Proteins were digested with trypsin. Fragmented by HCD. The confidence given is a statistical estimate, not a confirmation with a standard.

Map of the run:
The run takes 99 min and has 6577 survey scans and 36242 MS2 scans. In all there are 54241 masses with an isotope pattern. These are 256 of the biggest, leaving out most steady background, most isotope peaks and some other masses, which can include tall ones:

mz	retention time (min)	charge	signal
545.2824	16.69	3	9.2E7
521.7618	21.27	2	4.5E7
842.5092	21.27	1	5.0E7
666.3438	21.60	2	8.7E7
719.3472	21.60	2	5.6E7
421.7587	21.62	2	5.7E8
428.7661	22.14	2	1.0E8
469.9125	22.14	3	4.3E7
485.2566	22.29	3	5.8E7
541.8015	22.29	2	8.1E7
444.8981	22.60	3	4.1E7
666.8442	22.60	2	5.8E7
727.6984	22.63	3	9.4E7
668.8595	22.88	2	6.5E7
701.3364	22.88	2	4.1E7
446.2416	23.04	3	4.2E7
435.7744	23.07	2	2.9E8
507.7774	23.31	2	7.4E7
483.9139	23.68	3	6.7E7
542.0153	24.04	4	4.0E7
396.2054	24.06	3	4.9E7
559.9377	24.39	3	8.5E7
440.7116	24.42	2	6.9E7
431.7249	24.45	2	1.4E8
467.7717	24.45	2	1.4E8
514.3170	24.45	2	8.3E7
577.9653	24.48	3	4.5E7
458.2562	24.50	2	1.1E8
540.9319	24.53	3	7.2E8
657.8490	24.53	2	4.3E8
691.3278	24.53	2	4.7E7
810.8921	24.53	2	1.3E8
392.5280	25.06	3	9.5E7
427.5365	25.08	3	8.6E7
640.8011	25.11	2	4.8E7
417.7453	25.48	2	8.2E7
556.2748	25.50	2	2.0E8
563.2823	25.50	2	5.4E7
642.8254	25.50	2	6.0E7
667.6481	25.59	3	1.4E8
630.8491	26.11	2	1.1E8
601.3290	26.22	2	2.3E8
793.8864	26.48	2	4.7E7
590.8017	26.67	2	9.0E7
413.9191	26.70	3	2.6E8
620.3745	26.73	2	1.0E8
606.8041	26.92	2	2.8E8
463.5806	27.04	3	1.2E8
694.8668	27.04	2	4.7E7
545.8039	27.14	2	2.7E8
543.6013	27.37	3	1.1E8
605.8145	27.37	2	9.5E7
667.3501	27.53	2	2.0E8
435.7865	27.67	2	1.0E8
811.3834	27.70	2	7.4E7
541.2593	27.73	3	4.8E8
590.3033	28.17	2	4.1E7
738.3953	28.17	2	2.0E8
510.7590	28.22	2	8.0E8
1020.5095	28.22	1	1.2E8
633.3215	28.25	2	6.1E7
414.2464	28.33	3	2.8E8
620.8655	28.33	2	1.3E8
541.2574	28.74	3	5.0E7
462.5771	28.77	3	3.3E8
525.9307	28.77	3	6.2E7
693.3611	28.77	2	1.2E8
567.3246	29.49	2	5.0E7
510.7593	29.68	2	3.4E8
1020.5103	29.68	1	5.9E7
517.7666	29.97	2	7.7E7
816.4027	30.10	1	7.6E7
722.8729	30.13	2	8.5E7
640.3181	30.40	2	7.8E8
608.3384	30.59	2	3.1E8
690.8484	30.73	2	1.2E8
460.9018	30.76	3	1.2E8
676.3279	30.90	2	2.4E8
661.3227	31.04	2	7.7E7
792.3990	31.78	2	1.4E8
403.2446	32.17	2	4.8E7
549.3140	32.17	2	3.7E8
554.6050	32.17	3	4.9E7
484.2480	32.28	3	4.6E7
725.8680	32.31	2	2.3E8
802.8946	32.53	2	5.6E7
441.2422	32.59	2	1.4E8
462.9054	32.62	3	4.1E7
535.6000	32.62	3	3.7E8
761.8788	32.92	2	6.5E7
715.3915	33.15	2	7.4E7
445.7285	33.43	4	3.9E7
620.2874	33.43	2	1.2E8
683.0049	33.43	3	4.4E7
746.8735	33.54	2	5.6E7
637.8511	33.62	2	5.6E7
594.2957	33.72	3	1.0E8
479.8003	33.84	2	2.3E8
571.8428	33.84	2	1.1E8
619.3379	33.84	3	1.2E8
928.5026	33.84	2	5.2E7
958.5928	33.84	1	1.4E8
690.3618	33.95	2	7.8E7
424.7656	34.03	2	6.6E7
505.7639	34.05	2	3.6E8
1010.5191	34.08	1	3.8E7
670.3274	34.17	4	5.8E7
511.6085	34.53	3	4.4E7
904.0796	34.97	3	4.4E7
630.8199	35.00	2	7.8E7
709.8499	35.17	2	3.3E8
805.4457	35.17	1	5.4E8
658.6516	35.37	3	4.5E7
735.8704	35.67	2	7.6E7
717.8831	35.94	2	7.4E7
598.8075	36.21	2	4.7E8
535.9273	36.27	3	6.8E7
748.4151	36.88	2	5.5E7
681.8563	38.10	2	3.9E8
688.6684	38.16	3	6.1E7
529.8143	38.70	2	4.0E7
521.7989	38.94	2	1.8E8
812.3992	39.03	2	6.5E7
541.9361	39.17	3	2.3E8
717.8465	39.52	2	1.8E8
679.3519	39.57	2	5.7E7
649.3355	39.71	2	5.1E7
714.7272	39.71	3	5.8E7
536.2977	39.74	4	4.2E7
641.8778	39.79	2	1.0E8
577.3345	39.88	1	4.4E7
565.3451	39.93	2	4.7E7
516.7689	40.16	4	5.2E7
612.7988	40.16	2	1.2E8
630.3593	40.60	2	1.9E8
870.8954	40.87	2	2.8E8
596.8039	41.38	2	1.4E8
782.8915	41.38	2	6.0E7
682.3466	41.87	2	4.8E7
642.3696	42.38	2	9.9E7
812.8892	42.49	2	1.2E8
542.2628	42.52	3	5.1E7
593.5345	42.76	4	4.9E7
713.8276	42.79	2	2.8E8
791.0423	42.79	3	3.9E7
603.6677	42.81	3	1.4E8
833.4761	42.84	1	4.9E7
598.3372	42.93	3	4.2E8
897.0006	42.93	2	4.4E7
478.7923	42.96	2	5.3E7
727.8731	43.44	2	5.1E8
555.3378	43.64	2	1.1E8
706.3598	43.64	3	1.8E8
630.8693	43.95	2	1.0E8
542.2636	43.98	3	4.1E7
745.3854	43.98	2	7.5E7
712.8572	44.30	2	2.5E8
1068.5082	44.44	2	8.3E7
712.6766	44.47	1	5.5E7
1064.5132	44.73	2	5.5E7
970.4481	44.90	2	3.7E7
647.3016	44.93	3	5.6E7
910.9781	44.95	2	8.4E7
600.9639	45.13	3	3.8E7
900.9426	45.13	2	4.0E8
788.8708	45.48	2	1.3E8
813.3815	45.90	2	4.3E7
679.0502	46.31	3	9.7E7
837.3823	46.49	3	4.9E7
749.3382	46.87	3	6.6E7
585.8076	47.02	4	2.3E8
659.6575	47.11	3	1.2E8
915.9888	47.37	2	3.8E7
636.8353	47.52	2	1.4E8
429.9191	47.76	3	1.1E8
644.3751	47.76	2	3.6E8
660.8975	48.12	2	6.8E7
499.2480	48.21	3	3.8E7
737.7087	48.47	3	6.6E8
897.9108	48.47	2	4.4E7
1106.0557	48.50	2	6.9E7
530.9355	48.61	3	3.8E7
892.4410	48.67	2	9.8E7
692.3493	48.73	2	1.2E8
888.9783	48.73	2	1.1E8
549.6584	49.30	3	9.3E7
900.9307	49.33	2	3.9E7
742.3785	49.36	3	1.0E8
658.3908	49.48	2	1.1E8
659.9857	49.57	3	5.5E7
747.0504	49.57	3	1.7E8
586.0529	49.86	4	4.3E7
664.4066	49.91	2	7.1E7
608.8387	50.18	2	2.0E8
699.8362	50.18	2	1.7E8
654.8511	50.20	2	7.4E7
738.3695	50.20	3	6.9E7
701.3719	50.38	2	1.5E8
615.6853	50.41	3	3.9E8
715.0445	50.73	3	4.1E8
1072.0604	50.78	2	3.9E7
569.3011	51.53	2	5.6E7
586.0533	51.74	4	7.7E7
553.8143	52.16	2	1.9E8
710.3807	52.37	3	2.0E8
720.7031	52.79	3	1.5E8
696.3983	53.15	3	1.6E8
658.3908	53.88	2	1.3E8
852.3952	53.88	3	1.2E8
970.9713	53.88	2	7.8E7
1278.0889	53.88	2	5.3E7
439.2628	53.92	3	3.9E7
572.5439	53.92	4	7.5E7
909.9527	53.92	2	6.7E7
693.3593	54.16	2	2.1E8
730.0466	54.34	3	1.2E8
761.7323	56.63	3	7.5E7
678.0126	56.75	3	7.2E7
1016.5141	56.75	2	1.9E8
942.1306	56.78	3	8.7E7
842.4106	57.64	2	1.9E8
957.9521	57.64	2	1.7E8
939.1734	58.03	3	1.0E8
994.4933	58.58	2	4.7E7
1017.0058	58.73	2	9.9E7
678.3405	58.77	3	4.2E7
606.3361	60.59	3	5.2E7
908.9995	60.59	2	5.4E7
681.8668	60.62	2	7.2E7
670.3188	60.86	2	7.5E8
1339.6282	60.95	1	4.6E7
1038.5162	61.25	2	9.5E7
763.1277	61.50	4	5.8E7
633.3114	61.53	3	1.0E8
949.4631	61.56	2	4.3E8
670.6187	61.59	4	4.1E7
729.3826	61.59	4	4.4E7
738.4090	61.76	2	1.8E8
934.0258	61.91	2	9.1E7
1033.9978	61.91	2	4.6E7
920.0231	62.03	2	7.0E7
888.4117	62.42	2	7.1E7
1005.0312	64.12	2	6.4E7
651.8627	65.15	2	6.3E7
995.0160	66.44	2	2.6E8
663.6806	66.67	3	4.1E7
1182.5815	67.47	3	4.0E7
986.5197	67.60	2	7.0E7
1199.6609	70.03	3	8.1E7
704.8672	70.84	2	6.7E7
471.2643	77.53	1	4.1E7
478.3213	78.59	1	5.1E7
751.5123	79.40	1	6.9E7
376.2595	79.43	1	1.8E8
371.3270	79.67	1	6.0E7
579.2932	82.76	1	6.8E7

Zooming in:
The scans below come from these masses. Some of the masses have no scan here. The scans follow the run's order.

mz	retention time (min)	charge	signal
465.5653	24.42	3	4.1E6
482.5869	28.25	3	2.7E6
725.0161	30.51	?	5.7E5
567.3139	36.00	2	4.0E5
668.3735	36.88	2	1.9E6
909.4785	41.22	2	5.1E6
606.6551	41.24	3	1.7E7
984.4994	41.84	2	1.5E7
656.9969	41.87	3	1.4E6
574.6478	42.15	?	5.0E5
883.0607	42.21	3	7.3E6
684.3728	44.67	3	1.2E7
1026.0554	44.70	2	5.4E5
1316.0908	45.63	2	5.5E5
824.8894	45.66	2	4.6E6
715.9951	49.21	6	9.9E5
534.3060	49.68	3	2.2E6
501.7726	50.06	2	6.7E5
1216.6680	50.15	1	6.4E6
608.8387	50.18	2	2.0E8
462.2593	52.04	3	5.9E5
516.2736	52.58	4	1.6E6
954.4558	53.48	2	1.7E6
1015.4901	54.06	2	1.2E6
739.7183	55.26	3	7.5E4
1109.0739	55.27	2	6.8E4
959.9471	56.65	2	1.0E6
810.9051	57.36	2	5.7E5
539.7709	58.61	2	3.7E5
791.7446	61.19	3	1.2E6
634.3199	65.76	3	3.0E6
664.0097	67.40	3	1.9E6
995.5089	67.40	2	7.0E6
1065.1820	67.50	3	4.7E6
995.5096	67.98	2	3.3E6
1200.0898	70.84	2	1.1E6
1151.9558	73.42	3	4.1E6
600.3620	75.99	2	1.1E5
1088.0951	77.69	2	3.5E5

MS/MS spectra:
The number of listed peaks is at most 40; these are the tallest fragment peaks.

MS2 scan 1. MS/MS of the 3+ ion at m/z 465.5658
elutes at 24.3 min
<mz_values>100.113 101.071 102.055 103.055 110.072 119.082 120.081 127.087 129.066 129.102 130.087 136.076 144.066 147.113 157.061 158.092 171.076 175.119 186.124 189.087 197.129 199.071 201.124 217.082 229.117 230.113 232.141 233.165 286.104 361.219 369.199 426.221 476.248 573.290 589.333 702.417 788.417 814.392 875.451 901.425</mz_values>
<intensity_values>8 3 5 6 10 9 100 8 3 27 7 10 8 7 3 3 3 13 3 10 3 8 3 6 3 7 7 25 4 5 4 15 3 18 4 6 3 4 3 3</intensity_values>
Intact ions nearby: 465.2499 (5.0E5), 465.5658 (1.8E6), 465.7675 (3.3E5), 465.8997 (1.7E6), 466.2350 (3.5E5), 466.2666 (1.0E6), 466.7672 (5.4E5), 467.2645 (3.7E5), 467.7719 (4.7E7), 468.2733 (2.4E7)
Peak labels: nothing assigned
Best candidate: no peptide assigned

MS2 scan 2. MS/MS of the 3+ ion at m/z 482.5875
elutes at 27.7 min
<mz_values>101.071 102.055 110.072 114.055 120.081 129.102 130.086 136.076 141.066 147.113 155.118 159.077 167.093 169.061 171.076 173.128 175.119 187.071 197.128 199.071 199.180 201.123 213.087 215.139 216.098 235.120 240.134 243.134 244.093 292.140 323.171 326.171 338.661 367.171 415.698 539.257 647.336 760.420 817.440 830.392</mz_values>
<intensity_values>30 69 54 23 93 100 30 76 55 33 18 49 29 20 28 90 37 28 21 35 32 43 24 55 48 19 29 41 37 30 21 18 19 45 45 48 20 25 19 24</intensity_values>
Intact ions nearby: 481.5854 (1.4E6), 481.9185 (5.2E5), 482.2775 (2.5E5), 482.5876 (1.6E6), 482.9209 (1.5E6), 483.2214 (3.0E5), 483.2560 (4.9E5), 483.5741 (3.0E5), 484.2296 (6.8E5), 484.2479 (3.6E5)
Peak labels:
* 147.113 = y1
* 647.336 = y5
* 760.420 = y6
* 244.093 = b2
* 129.102 = y1-H2O
* 130.086 = y1-NH3
* 216.098 = a2
* 101.071 = imm Q
* 102.055 = imm E
Best candidate: (cam)-GELETVLDEQKK
Estimated confidence: 20%
Other candidates: GE(cam)LETVLDEQKK - 10%; GELE(cam)TVLDEQKK - 5%

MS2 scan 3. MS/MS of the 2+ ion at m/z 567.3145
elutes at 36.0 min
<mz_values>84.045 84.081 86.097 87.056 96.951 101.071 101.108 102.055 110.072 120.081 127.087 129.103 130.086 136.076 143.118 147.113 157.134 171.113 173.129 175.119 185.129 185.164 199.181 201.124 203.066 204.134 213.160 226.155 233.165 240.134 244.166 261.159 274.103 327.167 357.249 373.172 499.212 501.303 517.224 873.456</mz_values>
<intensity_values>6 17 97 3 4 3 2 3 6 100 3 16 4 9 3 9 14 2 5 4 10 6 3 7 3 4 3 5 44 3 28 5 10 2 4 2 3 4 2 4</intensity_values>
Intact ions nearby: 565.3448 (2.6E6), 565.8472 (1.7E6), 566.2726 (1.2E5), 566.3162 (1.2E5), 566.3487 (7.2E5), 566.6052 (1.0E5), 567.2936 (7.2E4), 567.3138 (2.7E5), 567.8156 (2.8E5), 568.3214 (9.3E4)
Peak labels:
* 147.113 = y1
* 244.166 = y2
* 357.249 = y3
* 501.303 = y5
* 261.159 = b2
* 129.103 = y1-H2O
* 130.086 = y1-NH3
* 226.155 = y2-H2O
* 233.165 = a2
* 143.118 = int AV-CO
* 171.113 = int AV
* 173.129 = int IS-CO
* 201.124 = int IS
* 203.066 = int SD
* 274.103 = int SDA
* 373.172 = int SDAV
* 84.081 = imm K-NH3
* 86.097 = imm L/I
* 101.108 = imm K
* 120.081 = imm F
Best candidate: FISDAVGSLPK
Estimated confidence: 35%
Other candidates: FISDAVGSIPK - 35%

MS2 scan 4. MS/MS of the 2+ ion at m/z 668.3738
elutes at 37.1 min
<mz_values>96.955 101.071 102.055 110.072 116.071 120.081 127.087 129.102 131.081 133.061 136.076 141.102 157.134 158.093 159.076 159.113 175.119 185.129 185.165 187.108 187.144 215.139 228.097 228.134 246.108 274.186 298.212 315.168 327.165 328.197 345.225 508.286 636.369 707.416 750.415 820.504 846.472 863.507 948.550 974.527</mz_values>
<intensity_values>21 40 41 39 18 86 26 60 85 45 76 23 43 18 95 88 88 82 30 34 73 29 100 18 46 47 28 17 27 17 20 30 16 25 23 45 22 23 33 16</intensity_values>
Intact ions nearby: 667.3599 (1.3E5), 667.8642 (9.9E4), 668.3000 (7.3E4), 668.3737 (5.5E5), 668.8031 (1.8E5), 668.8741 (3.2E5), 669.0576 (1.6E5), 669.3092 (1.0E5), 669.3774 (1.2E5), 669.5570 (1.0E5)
Peak labels: nothing assigned
Best candidate: no peptide assigned

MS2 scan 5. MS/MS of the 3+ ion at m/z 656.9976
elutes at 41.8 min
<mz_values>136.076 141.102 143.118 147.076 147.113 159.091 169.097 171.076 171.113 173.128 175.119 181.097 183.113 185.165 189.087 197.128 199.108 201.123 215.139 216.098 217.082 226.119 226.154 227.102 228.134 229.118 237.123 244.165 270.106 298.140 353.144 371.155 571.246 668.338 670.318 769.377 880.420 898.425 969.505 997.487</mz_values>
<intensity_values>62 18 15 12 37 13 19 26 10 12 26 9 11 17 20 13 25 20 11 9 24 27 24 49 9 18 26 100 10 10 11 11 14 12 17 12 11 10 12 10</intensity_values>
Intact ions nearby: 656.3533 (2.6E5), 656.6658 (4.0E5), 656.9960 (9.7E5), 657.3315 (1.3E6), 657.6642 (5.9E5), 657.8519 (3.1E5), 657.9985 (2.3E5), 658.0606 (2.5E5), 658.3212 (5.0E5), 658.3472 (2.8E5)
Peak labels:
* 147.076 = y2
* 229.118 = b2
* 668.338 = b6
* 898.425 = b8
* 997.487 = b9
* 228.134 = y3-H2O
* 880.420 = b8-H2O
* 201.123 = a2
Best candidate: VERPADETVVEGTPEIVGA with an M+1 precursor
Estimated confidence: 80%

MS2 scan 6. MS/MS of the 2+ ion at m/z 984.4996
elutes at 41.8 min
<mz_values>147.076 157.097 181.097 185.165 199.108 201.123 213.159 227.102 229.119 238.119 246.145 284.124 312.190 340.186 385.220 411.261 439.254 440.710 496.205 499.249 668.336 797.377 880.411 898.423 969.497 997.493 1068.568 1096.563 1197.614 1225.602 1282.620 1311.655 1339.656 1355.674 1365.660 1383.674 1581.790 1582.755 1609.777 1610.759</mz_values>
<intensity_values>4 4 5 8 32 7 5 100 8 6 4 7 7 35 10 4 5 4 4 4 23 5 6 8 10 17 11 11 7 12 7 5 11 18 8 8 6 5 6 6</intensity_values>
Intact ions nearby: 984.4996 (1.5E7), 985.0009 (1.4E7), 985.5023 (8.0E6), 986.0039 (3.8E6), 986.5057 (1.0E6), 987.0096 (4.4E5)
Peak labels:
* 147.076 = y2
* 246.145 = y3
* 229.119 = b2
* 385.220 = b3
* 668.336 = b6
* 797.377 = b7
* 898.423 = b8
* 997.493 = b9
* 499.249 = b9++
* 1096.563 = b10
* 1225.602 = b11
* 1282.620 = b12
* 1383.674 = b13
* 1609.777 = b15
* 880.411 = b8-H2O
* 1365.660 = b13-H2O
* 201.123 = a2
* 969.497 = a9
* 1068.568 = a10
* 1197.614 = a11
* 1355.674 = a13
* 284.124 = int PAD
* 340.186 = int PEI
* 439.254 = int PEIV
Best candidate: VERPADETVVEGTPEIVGA
Estimated confidence: 99%

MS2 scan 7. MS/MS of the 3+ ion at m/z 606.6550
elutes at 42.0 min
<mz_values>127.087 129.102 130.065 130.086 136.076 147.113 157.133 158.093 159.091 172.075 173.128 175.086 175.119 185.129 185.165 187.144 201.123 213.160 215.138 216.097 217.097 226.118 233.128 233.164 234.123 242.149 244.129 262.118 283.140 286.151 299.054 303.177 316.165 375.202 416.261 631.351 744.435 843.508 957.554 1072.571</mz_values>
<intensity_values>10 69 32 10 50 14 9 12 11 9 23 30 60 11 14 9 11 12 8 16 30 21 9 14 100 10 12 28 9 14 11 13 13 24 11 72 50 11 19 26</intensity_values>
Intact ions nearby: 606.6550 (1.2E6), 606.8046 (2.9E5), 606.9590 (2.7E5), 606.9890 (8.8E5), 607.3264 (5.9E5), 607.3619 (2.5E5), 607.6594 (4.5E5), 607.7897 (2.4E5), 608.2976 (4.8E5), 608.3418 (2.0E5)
Peak labels:
* 175.119 = y1
* 303.177 = y2
* 416.261 = y3
* 631.351 = y5
* 744.435 = y6
* 843.508 = y7
* 957.554 = y8
* 1072.571 = y9
* 262.118 = b2
* 375.202 = b3
* 158.093 = y1-NH3
* 286.151 = y2-NH3
* 234.123 = a2
* 157.133 = int LA-CO
* 173.128 = int IS-CO
* 185.129 = int LA
* 185.165 = int VI-CO
* 201.123 = int IS
* 213.160 = int VI
* 216.097 = int SQ
* 242.149 = int QI
* 244.129 = int DK
Best candidate: NFLAGDKDNVISQIQR
Estimated confidence: 99%

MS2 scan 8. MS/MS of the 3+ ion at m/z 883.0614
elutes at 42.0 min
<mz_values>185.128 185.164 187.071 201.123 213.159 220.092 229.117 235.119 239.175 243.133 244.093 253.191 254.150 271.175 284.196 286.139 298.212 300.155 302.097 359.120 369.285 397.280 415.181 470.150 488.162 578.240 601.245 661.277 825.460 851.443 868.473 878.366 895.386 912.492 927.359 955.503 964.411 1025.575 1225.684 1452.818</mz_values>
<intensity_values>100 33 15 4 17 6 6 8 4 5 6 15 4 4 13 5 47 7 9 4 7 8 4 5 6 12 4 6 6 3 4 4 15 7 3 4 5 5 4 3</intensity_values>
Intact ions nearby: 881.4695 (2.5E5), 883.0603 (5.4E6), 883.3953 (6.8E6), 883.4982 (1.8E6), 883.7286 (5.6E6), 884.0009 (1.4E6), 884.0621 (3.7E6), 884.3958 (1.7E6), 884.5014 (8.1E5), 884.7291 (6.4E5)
Peak labels:
* 220.092 = y2
* 185.128 = b2
* 298.212 = b3
* 397.280 = b4
* 868.473 = b9
* 369.285 = a4
* 244.093 = int GEG
* 284.196 = int ALV
* 286.139 = int IDG
* 300.155 = int GEL
* 302.097 = int DGE
* 359.120 = int DGEG
* 415.181 = int IDGE
Best candidate: IALVIDGEGELEM(ox)AC(cam)PHMPSSSSNS
Estimated confidence: 30%
Other candidates: IALVIDGEGELEMAC(cam)PHM(ox)PSSSSNS - 25%

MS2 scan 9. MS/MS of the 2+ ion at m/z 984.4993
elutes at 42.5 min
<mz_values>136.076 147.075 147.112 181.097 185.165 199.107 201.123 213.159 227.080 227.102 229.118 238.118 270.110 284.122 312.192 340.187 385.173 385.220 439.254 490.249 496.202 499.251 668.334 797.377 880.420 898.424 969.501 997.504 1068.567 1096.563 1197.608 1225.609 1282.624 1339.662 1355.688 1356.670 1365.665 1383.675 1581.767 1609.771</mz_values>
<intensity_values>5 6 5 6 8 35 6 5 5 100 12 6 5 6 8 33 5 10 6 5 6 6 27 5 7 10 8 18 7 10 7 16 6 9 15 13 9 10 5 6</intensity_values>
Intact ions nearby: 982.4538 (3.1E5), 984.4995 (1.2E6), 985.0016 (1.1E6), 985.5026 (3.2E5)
Same precursor as scan 6. Recurring here: scan 6's b9, b9++, b10, b11, b12, b13, b15 and y2.
Peak labels:
* 147.075 = y2
* 229.118 = b2
* 385.220 = b3
* 668.334 = b6
* 797.377 = b7
* 898.424 = b8
* 997.504 = b9
* 499.251 = b9++
* 1096.563 = b10
* 1225.609 = b11
* 1282.624 = b12
* 1383.675 = b13
* 1609.771 = b15
* 880.420 = b8-H2O
* 490.249 = b9-H2O++
* 1365.665 = b13-H2O
* 201.123 = a2
* 969.501 = a9
* 1068.567 = a10
* 1197.608 = a11
* 1355.688 = a13
* 1581.767 = a15
* 284.122 = int PAD
* 340.187 = int PEI
* 385.173 = int EGTP
* 439.254 = int PEIV
Best candidate: VERPADETVVEGTPEIVGA
Estimated confidence: 99%

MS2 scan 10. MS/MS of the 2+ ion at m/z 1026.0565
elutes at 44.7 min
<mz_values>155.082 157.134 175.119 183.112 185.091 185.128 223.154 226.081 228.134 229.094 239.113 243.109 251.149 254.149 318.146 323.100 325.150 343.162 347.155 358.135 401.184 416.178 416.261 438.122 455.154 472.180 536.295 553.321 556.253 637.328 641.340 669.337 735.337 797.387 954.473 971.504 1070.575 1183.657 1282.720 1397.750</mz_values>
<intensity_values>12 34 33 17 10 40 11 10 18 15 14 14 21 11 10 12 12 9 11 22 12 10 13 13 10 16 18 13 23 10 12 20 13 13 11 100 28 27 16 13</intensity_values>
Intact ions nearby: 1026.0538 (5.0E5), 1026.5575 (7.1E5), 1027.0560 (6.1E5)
Peak labels:
* 175.119 = y1
* 416.261 = y3
* 553.321 = y4
* 971.504 = y8
* 1070.575 = y9
* 1183.657 = y10
* 1282.720 = y11
* 185.128 = b2
* 1397.750 = b13
* 536.295 = y4-NH3
* 954.473 = y8-NH3
* 637.328 = b6-NH3
* 157.134 = a2
* 155.082 = int PG
* 223.154 = int HL-CO
* 228.134 = int LN
* 229.094 = int NN
* 239.113 = int TH
* 243.109 = int NQ
* 251.149 = int HL
* 254.149 = int VPG
* 318.146 = int PGY
* 343.162 = int QDV
* 358.135 = int NQD
* 472.180 = int NNQD
* 556.253 = int PGYTH
* 669.337 = int PGYTHL
Best candidate: LALNNQDVIVPGYTHLQR
Estimated confidence: 99%

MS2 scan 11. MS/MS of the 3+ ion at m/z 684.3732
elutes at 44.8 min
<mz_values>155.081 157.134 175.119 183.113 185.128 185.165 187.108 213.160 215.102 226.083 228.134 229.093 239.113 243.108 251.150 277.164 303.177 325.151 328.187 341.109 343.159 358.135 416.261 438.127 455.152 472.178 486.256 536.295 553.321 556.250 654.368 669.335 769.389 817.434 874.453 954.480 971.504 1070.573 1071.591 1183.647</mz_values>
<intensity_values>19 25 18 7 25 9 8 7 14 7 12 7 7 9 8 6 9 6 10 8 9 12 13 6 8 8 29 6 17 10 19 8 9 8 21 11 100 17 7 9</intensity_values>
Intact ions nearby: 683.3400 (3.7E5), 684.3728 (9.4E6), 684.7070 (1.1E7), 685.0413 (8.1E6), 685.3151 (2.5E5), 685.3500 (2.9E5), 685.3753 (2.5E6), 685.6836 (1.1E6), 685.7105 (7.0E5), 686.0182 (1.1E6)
The same neutral mass as scan 10, in a different charge state and at about the same time. The peaks in common include that scan's b2, y1, y3, y4, y8, y9 and y10.
Peak labels:
* 175.119 = y1
* 303.177 = y2
* 416.261 = y3
* 553.321 = y4
* 277.164 = y4++
* 817.434 = y6
* 874.453 = y7
* 971.504 = y8
* 486.256 = y8++
* 1070.573 = y9
* 1183.647 = y10
* 185.128 = b2
* 769.389 = b7
* 536.295 = y4-NH3
* 954.480 = y8-NH3
* 157.134 = a2
* 155.081 = int PG
* 185.165 = int VI-CO
* 187.108 = int DV-CO
* 213.160 = int VI
* 215.102 = int DV
* 228.134 = int LN
* 229.093 = int NN
* 239.113 = int TH
* 243.108 = int NQ
* 251.150 = int HL
* 328.187 = int DVI
* 343.159 = int QDV
* 358.135 = int NQD
* 472.178 = int NNQD
* 556.250 = int PGYTH
* 669.335 = int PGYTHL
Best candidate: LALNNQDVIVPGYTHLQR
Estimated confidence: 99%

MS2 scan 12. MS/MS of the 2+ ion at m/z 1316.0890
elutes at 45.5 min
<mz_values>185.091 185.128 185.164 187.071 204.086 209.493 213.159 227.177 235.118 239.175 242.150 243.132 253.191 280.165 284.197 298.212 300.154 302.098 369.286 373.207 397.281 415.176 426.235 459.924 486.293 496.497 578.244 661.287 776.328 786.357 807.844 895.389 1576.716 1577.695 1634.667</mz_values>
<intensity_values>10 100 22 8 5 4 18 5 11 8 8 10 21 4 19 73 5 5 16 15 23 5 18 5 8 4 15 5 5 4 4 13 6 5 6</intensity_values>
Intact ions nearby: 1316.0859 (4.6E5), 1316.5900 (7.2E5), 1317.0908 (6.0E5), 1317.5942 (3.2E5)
Peak labels:
* 1634.667 = y15
* 185.128 = b2
* 298.212 = b3
* 397.281 = b4
* 369.286 = a4
* 185.091 = int PS
* 185.164 = int LV-CO
* 187.071 = int GE
* 213.159 = int LV
* 235.118 = int PH
* 243.132 = int EL
* 284.197 = int ALV
* 300.154 = int GEL
* 302.098 = int DGE
Best candidate: IALVIDGEGELEMAC(cam)PHMPSSSSNS
Estimated confidence: 60%

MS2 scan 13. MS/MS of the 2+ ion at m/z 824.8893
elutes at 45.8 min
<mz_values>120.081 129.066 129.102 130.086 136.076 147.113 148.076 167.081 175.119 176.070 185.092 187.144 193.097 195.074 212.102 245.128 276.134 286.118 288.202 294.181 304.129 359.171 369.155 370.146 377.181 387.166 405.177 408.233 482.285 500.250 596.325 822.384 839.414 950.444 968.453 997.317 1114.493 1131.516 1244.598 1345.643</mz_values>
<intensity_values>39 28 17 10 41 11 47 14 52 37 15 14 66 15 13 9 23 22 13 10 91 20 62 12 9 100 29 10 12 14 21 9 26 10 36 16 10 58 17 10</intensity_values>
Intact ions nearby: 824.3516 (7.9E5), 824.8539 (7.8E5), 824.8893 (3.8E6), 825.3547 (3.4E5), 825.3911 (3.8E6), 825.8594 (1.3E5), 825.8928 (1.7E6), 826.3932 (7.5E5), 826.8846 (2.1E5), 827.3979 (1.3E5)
Peak labels:
* 175.119 = y1
* 288.202 = y2
* 482.285 = y4
* 596.325 = y5
* 839.414 = y7
* 968.453 = y8
* 1131.516 = y9
* 1244.598 = y10
* 1345.643 = y11
* 176.070 = b1
* 304.129 = b2
* 405.177 = b3
* 408.233 = y3-NH3
* 822.384 = y7-NH3
* 950.444 = y8-H2O
* 1114.493 = y9-NH3
* 286.118 = b2-H2O
* 387.166 = b3-H2O
* 500.250 = b4-H2O
* 148.076 = a1
* 276.134 = a2
* 377.181 = a3
* 120.081 = imm F
* 136.076 = imm Y
Best candidate: (fo)-FQTLYENENGHIR
Estimated confidence: 90%

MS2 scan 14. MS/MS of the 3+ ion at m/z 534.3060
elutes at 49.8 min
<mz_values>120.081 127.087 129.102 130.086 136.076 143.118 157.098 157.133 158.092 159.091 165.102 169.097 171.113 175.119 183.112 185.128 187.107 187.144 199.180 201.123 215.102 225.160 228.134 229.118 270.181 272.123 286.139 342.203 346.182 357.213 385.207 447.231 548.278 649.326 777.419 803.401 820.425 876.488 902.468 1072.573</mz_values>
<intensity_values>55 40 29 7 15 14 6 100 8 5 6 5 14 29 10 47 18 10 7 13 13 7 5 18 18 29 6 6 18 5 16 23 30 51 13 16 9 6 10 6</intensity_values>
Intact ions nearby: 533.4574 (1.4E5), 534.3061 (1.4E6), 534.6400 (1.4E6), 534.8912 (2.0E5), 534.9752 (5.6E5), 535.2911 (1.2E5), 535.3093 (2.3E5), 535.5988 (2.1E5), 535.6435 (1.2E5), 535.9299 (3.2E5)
Peak labels:
* 175.119 = y1
* 346.182 = y3
* 447.231 = y4
* 548.278 = y5
* 649.326 = y6
* 820.425 = y7
* 185.128 = b2
* 158.092 = y1-NH3
* 803.401 = y7-NH3
* 902.468 = y8-NH3
* 1072.573 = y10-NH3
* 157.133 = a2
* 129.102 = int VG-CO
* 143.118 = int GL-CO
* 157.098 = int VG
* 171.113 = int GL
* 187.107 = int DV-CO
* 201.123 = int LD-CO
* 215.102 = int DV
* 229.118 = int LD
* 270.181 = int VGL
* 272.123 = int DVG
* 342.203 = int LLD
* 385.207 = int LDVG
Best candidate: ALLDVGLVK(carb)TTTGNR
Estimated confidence: 75%
Other candidates: (carb)-ALLDVGLVKTTTGNR - 5%

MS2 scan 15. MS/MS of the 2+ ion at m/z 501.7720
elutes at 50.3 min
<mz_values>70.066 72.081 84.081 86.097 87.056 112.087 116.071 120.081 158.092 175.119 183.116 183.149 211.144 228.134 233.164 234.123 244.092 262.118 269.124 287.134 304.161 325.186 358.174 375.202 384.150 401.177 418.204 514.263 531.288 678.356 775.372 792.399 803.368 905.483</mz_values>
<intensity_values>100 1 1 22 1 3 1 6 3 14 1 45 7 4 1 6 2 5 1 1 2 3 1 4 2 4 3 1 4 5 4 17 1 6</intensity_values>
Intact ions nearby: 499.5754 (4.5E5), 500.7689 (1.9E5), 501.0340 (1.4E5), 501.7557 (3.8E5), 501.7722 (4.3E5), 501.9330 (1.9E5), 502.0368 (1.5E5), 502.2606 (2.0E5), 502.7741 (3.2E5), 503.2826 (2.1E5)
Peak labels:
* 175.119 = y1
* 304.161 = y2
* 418.204 = y3
* 531.288 = y4
* 678.356 = y5
* 792.399 = y6
* 905.483 = y7
* 211.144 = b2
* 325.186 = b3
* 158.092 = y1-NH3
* 287.134 = y2-NH3
* 401.177 = y3-NH3
* 514.263 = y4-NH3
* 775.372 = y6-NH3
* 183.149 = a2
* 228.134 = int IN
* 234.123 = int NF-CO
* 244.092 = int NE
* 262.118 = int NF
* 375.202 = int INF
* 70.066 = imm P
* 86.097 = imm L/I
* 87.056 = imm N
* 112.087 = imm R-NH3
* 120.081 = imm F
Best candidate: PINFLNER
Estimated confidence: 99%

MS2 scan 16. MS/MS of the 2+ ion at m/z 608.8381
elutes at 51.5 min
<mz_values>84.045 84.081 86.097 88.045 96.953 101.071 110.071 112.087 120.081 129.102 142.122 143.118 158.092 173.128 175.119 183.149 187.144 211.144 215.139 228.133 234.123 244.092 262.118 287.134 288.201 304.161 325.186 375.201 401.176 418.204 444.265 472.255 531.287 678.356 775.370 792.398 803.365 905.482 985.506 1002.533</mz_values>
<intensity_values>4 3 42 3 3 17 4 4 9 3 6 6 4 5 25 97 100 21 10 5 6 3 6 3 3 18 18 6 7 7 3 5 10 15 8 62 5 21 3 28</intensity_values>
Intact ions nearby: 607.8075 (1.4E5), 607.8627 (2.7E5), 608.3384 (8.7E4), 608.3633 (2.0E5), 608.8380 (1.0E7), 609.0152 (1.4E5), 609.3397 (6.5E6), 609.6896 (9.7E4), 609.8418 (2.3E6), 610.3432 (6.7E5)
Against scan 15, this peptide measures about 214.13 Da heavier. The peaks in common include scan 15's y1, y2, y3, y4, y5, y6 and y7.
Peak labels:
* 175.119 = y1
* 304.161 = y2
* 418.204 = y3
* 531.287 = y4
* 678.356 = y5
* 792.398 = y6
* 905.482 = y7
* 1002.533 = y8
* 215.139 = b2
* 158.092 = y1-NH3
* 287.134 = y2-NH3
* 401.176 = y3-NH3
* 775.370 = y6-NH3
* 985.506 = y8-NH3
* 187.144 = a2
* 183.149 = int LP-CO
* 211.144 = int LP
* 228.133 = int IN
* 234.123 = int NF-CO
* 244.092 = int NE
* 262.118 = int NF
* 325.186 = int PIN
* 375.201 = int INF
* 472.255 = int PINF
* 84.045 = imm E-H2O
* 86.097 = imm L/I
* 112.087 = imm R-NH3
* 120.081 = imm F
Best candidate: TLPINFLNER
Estimated confidence: 99%

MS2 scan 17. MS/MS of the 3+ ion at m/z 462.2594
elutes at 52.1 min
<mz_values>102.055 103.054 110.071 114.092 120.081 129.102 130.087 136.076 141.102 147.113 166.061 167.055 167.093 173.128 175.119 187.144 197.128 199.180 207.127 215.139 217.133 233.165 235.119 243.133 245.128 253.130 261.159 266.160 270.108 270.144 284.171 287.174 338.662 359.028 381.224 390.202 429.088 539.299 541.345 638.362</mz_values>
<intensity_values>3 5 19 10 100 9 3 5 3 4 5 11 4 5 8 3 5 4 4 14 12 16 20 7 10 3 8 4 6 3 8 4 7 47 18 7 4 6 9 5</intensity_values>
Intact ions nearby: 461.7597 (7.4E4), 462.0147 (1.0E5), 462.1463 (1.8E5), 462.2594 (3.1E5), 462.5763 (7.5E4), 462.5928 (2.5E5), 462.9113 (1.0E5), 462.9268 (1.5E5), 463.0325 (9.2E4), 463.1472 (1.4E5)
Peak labels:
* 147.113 = y1
* 284.171 = y2
* 381.224 = y3
* 638.362 = y6
* 261.159 = b2
* 390.202 = b3
* 129.102 = y1-H2O
* 130.087 = y1-NH3
* 266.160 = y2-H2O
* 233.165 = a2
* 215.139 = int LE-CO
* 217.133 = int PF-CO
* 235.119 = int PH
* 243.133 = int LE
* 245.128 = int PF
* 102.055 = imm E
* 110.071 = imm H
* 120.081 = imm F
Best candidate: FLELPFVSAPHK
Estimated confidence: 99%

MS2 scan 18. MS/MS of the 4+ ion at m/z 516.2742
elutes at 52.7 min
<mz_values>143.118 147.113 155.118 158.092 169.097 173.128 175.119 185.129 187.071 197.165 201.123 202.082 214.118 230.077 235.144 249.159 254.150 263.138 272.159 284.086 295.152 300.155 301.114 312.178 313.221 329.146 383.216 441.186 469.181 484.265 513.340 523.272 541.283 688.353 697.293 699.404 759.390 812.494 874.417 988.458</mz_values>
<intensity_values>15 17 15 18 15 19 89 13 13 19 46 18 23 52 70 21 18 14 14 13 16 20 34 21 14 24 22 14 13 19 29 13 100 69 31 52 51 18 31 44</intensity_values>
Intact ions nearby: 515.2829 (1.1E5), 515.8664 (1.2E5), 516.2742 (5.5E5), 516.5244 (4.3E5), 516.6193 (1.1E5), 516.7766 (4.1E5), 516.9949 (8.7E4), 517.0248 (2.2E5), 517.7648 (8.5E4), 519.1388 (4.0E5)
Peak labels:
* 175.119 = y1
* 312.178 = y2
* 383.216 = y3
* 484.265 = y4
* 541.283 = y5
* 688.353 = y6
* 759.390 = y7
* 874.417 = y8
* 988.458 = y9
* 313.221 = b3
* 513.340 = b5
* 699.404 = b7
* 812.494 = b8
* 158.092 = y1-NH3
* 295.152 = y2-NH3
* 523.272 = y5-H2O
* 173.128 = int SL-CO
* 185.129 = int LA
* 187.071 = int AD
* 201.123 = int SL
* 202.082 = int ND-CO
* 214.118 = int VN
* 230.077 = int ND
* 235.144 = int YV-CO
* 254.150 = int LAS-H2O
* 263.138 = int YV
* 272.159 = int LAS
* 300.155 = int LAD
* 301.114 = int NDA
* 329.146 = int VND
Best candidate: KLASLADLYVNDAFGTAHR
Estimated confidence: 99%

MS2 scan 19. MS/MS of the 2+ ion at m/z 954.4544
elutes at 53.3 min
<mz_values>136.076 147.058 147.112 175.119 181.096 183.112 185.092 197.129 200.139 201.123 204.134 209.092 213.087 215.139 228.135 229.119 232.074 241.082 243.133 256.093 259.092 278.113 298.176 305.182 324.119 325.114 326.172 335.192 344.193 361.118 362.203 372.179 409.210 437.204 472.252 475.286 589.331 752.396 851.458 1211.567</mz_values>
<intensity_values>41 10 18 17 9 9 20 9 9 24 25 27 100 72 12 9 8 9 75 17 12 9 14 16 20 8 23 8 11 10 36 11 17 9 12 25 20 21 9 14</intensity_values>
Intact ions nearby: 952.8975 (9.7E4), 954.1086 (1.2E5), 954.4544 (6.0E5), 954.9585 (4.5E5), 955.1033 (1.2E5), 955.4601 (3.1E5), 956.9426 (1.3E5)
Peak labels:
* 147.112 = y1
* 204.134 = y2
* 305.182 = y3
* 362.203 = y4
* 475.286 = y5
* 589.331 = y6
* 752.396 = y7
* 851.458 = y8
* 1211.567 = y11
* 243.133 = b2
* 372.179 = b3
* 344.193 = y4-H2O
* 215.139 = a2
* 185.092 = int PD-CO
* 200.139 = int NL-CO
* 201.123 = int DI-CO
* 213.087 = int PD
* 228.135 = int NL
* 229.119 = int DI
* 232.074 = int GC(pam)
* 241.082 = int EE-H2O
* 259.092 = int EE
* 278.113 = int YN
* 326.172 = int PDI
* 361.118 = int GC(pam)E
* 136.076 = imm Y
Best candidate: LEEPDIGC(pam)EVYNLGTGK
Estimated confidence: 70%

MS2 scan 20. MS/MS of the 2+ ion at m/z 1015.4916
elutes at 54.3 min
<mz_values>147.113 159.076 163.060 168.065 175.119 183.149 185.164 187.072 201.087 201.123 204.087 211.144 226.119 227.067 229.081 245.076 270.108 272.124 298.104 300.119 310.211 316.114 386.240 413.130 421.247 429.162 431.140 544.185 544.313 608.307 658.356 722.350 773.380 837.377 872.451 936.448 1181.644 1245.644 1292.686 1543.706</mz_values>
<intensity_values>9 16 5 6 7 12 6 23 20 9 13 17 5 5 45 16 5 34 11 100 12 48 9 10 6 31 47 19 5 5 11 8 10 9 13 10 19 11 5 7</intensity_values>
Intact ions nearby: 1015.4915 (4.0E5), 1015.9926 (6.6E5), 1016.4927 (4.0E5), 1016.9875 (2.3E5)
Peak labels:
* 147.113 = y1
* 608.307 = y6
* 722.350 = y7
* 837.377 = y8
* 936.448 = y9
* 1245.644 = y12
* 229.081 = b2
* 300.119 = b3
* 429.162 = b4
* 544.185 = b5
* 386.240 = y4-CH4SO
* 544.313 = y6-CH4SO
* 658.356 = y7-CH4SO
* 773.380 = y8-CH4SO
* 872.451 = y9-CH4SO
* 1181.644 = y12-CH4SO
* 201.087 = a2
* 272.124 = a3
* 159.076 = int GT
* 183.149 = int PL-CO
* 187.072 = int DA
* 211.144 = int PL
* 226.119 = int QP
* 227.067 = int ED-H2O
* 245.076 = int ED
* 298.104 = int DAE-H2O
* 310.211 = int PLV
* 316.114 = int DAE
* 431.140 = int DAED
Best candidate: (ac)-ADAEDIQPLVVDNGTGM(ox)VK
Estimated confidence: 99%

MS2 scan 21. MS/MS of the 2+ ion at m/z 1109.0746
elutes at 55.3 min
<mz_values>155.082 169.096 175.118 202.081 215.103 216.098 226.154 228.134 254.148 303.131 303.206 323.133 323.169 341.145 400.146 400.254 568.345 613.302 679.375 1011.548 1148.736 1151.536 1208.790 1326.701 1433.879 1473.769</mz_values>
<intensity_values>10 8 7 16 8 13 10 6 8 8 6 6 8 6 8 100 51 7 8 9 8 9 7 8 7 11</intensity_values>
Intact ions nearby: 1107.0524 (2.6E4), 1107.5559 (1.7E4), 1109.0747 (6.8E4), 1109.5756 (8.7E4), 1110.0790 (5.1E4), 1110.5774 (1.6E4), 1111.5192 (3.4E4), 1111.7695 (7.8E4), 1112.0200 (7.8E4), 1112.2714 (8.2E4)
Peak labels:
* 303.206 = y3
* 400.254 = y4
* 568.345 = y6
* 1011.548 = y10
* 1326.701 = y13
* 1473.769 = y14
* 215.103 = b2
* 679.375 = y7-H2O
* 155.082 = int PG
* 169.096 = int PA
* 202.081 = int NS
* 216.098 = int TN
* 228.134 = int NL
* 254.148 = int PGV
* 303.131 = int TNS
* 323.133 = int NEP-H2O
* 323.169 = int PAPG
* 341.145 = int NEP
Best candidate: VDTNSNLFTTITVNEPAPGVK
Estimated confidence: 90%

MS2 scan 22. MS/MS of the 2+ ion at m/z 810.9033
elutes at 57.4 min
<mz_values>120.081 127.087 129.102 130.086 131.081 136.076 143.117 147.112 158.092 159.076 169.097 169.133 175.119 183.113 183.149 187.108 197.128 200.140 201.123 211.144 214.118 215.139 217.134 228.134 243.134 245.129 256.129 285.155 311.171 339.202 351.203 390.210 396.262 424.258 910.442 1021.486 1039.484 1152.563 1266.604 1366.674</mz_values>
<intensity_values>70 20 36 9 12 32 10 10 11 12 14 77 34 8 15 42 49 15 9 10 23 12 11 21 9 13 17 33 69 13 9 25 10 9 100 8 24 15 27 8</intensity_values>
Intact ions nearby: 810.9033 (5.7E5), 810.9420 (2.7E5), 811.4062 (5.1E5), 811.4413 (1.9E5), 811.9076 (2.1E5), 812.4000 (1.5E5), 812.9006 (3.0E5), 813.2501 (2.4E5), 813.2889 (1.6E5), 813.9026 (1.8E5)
Peak labels:
* 175.119 = y1
* 390.210 = y4
* 910.442 = y8
* 1039.484 = y9
* 1152.563 = y10
* 1266.604 = y11
* 159.076 = b2
* 256.129 = b3
* 158.092 = y1-NH3
* 131.081 = a2
* 228.134 = a3
* 311.171 = int PVN
* 424.258 = int PVNL
* 120.081 = imm F
Best candidate: SAPVNLEPFFESAGR
Estimated confidence: 99%

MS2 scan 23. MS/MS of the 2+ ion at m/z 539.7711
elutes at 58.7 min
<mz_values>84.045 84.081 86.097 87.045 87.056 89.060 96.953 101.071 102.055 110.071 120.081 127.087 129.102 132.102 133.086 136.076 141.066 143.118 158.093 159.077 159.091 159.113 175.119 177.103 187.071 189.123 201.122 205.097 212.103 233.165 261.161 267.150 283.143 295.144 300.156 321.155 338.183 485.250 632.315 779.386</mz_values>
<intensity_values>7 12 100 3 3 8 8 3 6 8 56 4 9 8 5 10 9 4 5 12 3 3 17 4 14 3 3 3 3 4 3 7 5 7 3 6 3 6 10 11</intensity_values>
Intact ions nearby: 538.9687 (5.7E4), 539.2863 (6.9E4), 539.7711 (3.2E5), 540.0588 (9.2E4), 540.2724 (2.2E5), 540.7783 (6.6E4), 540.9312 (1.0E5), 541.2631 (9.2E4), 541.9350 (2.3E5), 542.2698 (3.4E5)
Peak labels:
* 175.119 = y1
* 338.183 = y2
* 485.250 = y3
* 632.315 = y4
* 779.386 = y5
* 187.071 = b2
* 300.156 = b3
* 158.093 = y1-NH3
* 321.155 = y2-NH3
* 159.077 = a2
* 233.165 = int IF-CO
* 261.161 = int IF
* 267.150 = int FF-CO
* 295.144 = int FF
* 84.045 = imm E-H2O
* 86.097 = imm L/I
* 102.055 = imm E
* 120.081 = imm F
* 136.076 = imm Y
Best candidate: GEIFFFYR
Estimated confidence: 99%

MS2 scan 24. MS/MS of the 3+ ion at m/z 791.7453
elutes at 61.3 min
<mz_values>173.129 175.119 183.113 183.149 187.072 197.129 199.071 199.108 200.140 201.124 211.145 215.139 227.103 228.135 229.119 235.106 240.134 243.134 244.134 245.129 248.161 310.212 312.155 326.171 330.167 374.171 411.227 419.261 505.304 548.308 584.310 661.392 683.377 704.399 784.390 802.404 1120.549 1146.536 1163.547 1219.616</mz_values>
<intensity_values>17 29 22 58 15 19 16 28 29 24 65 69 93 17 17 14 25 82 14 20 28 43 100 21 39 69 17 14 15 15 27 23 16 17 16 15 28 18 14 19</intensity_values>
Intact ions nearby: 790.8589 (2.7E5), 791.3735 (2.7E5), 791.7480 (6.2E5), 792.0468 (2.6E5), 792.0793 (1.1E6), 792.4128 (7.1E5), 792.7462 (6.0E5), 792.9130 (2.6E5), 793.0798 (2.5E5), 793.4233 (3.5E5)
Peak labels:
* 248.161 = y2
* 419.261 = y3
* 548.308 = y4
* 704.399 = y6
* 1163.547 = y11
* 243.134 = b2
* 330.167 = b3
* 802.404 = b7
* 1146.536 = y11-NH3
* 312.155 = b3-H2O
* 411.227 = b4-H2O
* 784.390 = b7-H2O
* 215.139 = a2
* 310.212 = int PLV
* 326.171 = int VPE
* 374.171 = int PEF
* 584.310 = int PEFPL
* 683.377 = int PEFPLV
Best candidate: IESVPEFPLVVGDSAEGVEK(carb)TK
Estimated confidence: 35%

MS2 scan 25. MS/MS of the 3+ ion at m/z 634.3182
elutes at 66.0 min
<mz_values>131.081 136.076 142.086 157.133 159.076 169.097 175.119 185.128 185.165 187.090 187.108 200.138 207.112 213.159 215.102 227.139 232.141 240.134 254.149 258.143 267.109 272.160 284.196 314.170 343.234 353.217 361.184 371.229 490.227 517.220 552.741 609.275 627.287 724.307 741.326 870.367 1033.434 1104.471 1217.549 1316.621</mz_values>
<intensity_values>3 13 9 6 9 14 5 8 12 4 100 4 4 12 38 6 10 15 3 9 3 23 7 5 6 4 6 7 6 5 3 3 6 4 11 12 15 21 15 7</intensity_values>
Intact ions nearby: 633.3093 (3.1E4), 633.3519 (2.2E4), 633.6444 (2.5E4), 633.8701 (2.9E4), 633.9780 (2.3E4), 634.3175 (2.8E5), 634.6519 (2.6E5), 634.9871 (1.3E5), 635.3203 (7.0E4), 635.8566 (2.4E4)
Peak labels:
* 175.119 = y1
* 232.141 = y2
* 361.184 = y3
* 490.227 = y4
* 627.287 = y5
* 741.326 = y6
* 870.367 = y7
* 1033.434 = y8
* 517.220 = y8++
* 1104.471 = y9
* 552.741 = y9++
* 1217.549 = y10
* 609.275 = y10++
* 1316.621 = y11
* 215.102 = b2
* 314.170 = b3
* 724.307 = y6-NH3
* 187.108 = a2
* 131.081 = int SA-CO
* 157.133 = int AL-CO
* 159.076 = int SA
* 185.128 = int AL
* 185.165 = int LV-CO
* 213.159 = int LV
* 240.134 = int VSA-H2O
* 254.149 = int SAL-H2O
* 258.143 = int VSA
* 267.109 = int HE
* 272.160 = int SAL
* 284.196 = int ALV
* 371.229 = int VSAL
* 136.076 = imm Y
Best candidate: DVVSALVLAYENHEEGR
Estimated confidence: 99%

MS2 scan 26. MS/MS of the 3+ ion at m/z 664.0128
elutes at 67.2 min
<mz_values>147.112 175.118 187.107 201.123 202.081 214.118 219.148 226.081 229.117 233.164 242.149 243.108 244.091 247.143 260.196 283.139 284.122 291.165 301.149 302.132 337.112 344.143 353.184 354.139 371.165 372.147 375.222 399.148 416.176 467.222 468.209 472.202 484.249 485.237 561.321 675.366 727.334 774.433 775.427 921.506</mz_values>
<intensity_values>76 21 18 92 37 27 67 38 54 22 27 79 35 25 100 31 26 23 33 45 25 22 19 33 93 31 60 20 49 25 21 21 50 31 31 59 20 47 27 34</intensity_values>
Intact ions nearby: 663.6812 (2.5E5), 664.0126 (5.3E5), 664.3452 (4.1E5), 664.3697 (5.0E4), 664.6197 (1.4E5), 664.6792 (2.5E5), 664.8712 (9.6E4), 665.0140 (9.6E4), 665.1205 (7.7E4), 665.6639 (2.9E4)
Peak labels:
* 147.112 = y1
* 260.196 = y2
* 375.222 = y3
* 561.321 = y5
* 675.366 = y6
* 774.433 = y7
* 921.506 = y8
* 243.108 = b2
* 371.165 = b3
* 484.249 = b4
* 727.334 = b6
* 226.081 = b2-NH3
* 354.139 = b3-NH3
* 467.222 = b4-NH3
* 187.107 = int SV
* 201.123 = int DL-CO
* 202.081 = int NS
* 214.118 = int VN
* 219.148 = int FV-CO
* 229.117 = int DL
* 242.149 = int QL
* 244.091 = int QD
* 247.143 = int FV
* 283.139 = int VNS-H2O
* 284.122 = int SVD-H2O
* 301.149 = int VNS
* 302.132 = int SVD
* 344.143 = int DLD
* 416.176 = int NSVD
* 472.202 = int QDLD
* 485.237 = int QLQD
Best candidate: NQQLQDLDLFVNSVDLK with an M+1 precursor
Estimated confidence: 90%

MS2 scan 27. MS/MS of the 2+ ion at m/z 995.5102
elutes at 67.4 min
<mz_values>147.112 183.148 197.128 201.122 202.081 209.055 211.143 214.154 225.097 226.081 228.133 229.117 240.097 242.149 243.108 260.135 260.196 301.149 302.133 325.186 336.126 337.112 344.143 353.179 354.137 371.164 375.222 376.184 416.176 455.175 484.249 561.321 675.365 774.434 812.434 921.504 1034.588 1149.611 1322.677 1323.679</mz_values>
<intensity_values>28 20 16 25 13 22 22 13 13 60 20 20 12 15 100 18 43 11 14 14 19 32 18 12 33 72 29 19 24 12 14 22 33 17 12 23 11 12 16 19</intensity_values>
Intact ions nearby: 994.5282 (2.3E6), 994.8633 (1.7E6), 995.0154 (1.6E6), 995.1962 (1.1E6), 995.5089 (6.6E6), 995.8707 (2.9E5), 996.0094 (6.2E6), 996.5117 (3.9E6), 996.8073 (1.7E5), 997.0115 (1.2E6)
Peak labels:
* 147.112 = y1
* 260.196 = y2
* 375.222 = y3
* 561.321 = y5
* 675.365 = y6
* 774.434 = y7
* 921.504 = y8
* 1034.588 = y9
* 1149.611 = y10
* 243.108 = b2
* 371.164 = b3
* 484.249 = b4
* 225.097 = b2-H2O
* 226.081 = b2-NH3
* 354.137 = b3-NH3
* 201.122 = int DL-CO
* 202.081 = int NS
* 214.154 = int QL-CO
* 229.117 = int DL
* 242.149 = int QL
* 301.149 = int VNS
* 302.133 = int SVD
* 344.143 = int DLD
* 376.184 = int DLF
* 416.176 = int NSVD
Best candidate: NQQLQ(deam)DLDLFVNSVDLK
Estimated confidence: 45%
Other candidates: NQQLQ(deam)DLDIFVNSVDIK - 45%

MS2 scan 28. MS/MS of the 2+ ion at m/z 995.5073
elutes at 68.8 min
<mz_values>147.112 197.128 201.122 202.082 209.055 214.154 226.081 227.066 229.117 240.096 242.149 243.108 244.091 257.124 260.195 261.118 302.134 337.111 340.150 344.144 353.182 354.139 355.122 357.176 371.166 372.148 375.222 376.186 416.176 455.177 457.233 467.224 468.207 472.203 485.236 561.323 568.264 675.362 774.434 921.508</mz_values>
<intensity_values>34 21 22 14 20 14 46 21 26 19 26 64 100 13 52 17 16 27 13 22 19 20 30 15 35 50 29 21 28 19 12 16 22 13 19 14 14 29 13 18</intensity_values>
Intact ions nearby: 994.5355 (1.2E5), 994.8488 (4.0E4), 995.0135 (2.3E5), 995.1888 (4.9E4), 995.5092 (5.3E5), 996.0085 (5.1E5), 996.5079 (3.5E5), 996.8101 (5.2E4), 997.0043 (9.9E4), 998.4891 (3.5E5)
Peak labels:
* 147.112 = y1
* 260.195 = y2
* 375.222 = y3
* 561.323 = y5
* 675.362 = y6
* 774.434 = y7
* 921.508 = y8
* 243.108 = b2
* 372.148 = b3
* 485.236 = b4
* 226.081 = b2-NH3
* 354.139 = b3-H2O
* 355.122 = b3-NH3
* 467.224 = b4-H2O
* 468.207 = b4-NH3
* 201.122 = int DL-CO
* 202.082 = int NS
* 214.154 = int LQ-CO
* 229.117 = int DL
* 242.149 = int LQ
* 244.091 = int QD
* 302.134 = int SVD
* 344.144 = int DLD
* 357.176 = int LQD
* 376.186 = int DLF
* 416.176 = int NSVD
* 472.203 = int QDLD
Best candidate: NQQ(deam)LQDLDLFVNSVDLK
Estimated confidence: 45%
Other candidates: N(deam)QQLQDLDLFVNSVDLK - 20%; N(deam)QQLQDLDIFVNSVDIK - 20%; NQ(deam)QLQDLDLFVNSVDLK - 15%

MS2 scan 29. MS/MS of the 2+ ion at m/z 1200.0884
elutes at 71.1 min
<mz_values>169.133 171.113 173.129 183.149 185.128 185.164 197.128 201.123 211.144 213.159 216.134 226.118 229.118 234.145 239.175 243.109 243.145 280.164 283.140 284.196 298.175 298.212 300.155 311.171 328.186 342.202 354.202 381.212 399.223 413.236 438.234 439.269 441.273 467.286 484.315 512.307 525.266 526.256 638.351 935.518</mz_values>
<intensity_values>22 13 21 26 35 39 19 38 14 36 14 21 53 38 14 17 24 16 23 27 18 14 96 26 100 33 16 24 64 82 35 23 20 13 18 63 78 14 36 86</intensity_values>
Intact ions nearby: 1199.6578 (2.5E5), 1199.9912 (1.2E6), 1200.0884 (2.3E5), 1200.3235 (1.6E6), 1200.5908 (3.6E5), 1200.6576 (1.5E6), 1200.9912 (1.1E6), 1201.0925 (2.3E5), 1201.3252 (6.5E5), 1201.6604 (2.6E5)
Peak labels:
* 201.123 = b2
* 173.129 = a2
Best candidate: SINPIFDNDVYEFLGVENSVK
Estimated confidence: 55%
Other candidates: LDLMMKSGMFEEIAEFHRSK - 10%
Looks chimeric with: VLDLAIPVNKPGQLQSFLLSGTQNQPSLLSGFSK (3+, m/z 1199.66): b2 213.159, y2 234.145, b3 328.186, y3 381.212, y4 438.234, b4 441.273, b5 512.307, y5 525.266, y6 638.351, y9 935.518

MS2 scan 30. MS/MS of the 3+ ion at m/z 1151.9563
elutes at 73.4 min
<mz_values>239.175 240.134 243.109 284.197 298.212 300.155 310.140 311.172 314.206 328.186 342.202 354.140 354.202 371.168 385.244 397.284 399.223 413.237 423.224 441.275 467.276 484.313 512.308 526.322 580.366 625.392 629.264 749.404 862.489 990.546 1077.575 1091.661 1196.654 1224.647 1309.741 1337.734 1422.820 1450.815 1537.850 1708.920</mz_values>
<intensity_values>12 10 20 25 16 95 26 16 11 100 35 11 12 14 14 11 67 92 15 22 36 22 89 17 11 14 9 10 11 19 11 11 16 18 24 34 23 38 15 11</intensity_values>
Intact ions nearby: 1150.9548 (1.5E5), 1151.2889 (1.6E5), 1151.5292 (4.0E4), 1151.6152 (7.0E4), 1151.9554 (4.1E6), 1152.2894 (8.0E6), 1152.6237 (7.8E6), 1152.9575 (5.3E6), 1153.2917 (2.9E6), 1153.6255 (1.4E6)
Peak labels:
* 310.140 = y3
* 423.224 = y4
* 328.186 = b3
* 441.275 = b4
* 512.308 = b5
* 625.392 = b6
* 1091.661 = b10
* 484.313 = a5
* 298.212 = int LAI
* 300.155 = int DLA
* 311.172 = int PVN
* 314.206 = int LLS
* 342.202 = int LDL
* 371.168 = int QNQ
* 413.237 = int LDLA
* 467.276 = int PVNR
Best candidate: VLDLAIPVNRPGQIQSFLLSGNQNQQSILSGF
Estimated confidence: 30%
Other candidates: VLDLAIPVNRPGQLQSFLLSGNQNQQSILSGF - 30%

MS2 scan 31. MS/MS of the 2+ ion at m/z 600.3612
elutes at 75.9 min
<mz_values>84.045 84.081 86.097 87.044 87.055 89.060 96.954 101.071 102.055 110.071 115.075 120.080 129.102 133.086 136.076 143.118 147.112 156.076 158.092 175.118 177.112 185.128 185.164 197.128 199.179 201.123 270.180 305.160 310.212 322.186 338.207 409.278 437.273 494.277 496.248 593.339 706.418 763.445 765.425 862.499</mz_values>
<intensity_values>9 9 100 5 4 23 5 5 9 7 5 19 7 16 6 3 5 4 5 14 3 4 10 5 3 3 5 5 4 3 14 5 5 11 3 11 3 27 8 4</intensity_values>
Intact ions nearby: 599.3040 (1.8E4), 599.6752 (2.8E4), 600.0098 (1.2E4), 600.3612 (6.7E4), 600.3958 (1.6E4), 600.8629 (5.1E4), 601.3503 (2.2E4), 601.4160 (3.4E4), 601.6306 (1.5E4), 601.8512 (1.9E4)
Peak labels:
* 175.118 = y1
* 322.186 = y2
* 494.277 = y4
* 593.339 = y5
* 706.418 = y6
* 763.445 = y7
* 862.499 = y8
* 338.207 = b3
* 437.273 = b4
* 158.092 = y1-NH3
* 305.160 = y2-NH3
* 84.045 = a1
* 197.128 = a2
* 310.212 = a3
* 409.278 = a4
* 201.123 = int VT
* 270.180 = int LVG
* 86.097 = imm L/I
* 101.071 = imm Q
* 120.080 = imm F
Best candidate: (pyro)-QLLVGLVTAFR
Estimated confidence: 99%

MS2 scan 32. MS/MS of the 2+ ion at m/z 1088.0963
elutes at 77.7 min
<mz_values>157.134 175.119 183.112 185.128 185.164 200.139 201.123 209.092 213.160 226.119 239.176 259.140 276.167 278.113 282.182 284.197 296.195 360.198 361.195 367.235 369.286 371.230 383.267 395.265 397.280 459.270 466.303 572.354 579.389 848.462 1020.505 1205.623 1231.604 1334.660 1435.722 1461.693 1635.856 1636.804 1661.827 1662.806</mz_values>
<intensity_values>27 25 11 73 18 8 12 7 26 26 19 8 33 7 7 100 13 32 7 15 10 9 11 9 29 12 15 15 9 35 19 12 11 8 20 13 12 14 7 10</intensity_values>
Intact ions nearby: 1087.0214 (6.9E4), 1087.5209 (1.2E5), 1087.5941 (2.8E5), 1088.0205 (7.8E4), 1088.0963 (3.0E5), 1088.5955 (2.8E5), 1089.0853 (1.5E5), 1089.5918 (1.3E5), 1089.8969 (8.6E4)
Peak labels:
* 175.119 = y1
* 185.128 = b2
* 284.197 = b3
* 397.280 = b4
* 1461.693 = y13-NH3
* 1661.827 = y15-NH3
* 579.389 = b6-H2O
* 157.134 = a2
* 369.286 = a4
Best candidate: AIVIVTVNEGKGDFELVSQR with an M+1 precursor
Estimated confidence: 60%

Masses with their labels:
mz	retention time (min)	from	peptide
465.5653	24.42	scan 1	unassigned
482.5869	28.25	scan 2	(cam)-GELETVLDEQKK (only a guess)
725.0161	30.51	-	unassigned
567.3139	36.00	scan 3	FISDAVGSLPK (only a guess)
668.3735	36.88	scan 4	unassigned
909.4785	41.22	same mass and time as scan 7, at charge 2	NFLAGDKDNVISQIQR
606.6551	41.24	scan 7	NFLAGDKDNVISQIQR
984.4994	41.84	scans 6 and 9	VERPADETVVEGTPEIVGA
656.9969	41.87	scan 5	VERPADETVVEGTPEIVGA with an M+1 precursor (uncertain)
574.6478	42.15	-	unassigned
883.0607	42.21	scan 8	IALVIDGEGELEM(ox)AC(cam)PHMPSSSSNS (only a guess)
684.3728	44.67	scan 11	LALNNQDVIVPGYTHLQR
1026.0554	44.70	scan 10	LALNNQDVIVPGYTHLQR
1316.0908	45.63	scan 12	IALVIDGEGELEMAC(cam)PHMPSSSSNS (uncertain)
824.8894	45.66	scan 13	(fo)-FQTLYENENGHIR
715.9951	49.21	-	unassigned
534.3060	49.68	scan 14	ALLDVGLVK(carb)TTTGNR (site uncertain)
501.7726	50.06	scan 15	PINFLNER
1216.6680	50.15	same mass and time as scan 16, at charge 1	TLPINFLNER
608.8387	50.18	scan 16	TLPINFLNER
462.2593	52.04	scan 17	FLELPFVSAPHK
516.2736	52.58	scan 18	KLASLADLYVNDAFGTAHR
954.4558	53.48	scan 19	LEEPDIGC(pam)EVYNLGTGK (uncertain)
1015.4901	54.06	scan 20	(ac)-ADAEDIQPLVVDNGTGM(ox)VK
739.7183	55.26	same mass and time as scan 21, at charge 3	VDTNSNLFTTITVNEPAPGVK
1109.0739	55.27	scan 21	VDTNSNLFTTITVNEPAPGVK
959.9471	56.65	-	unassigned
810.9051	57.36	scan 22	SAPVNLEPFFESAGR
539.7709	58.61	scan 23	GEIFFFYR
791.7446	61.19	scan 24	IESVPEFPLVVGDSAEGVEK(carb)TK (only a guess)
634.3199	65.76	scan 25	DVVSALVLAYENHEEGR
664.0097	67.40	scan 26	NQQLQDLDLFVNSVDLK with an M+1 precursor
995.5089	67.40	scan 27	NQQLQ(deam)DLDLFVNSVDLK (I or L uncertain)
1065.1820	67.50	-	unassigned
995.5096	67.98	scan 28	NQQ(deam)LQDLDLFVNSVDLK (site uncertain)
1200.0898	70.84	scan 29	SINPIFDNDVYEFLGVENSVK (uncertain)
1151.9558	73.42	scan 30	VLDLAIPVNRPGQIQSFLLSGNQNQQSILSGF (only a guess)
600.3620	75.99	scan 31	(pyro)-QLLVGLVTAFR
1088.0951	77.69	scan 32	AIVIVTVNEGKGDFELVSQR with an M+1 precursor (uncertain)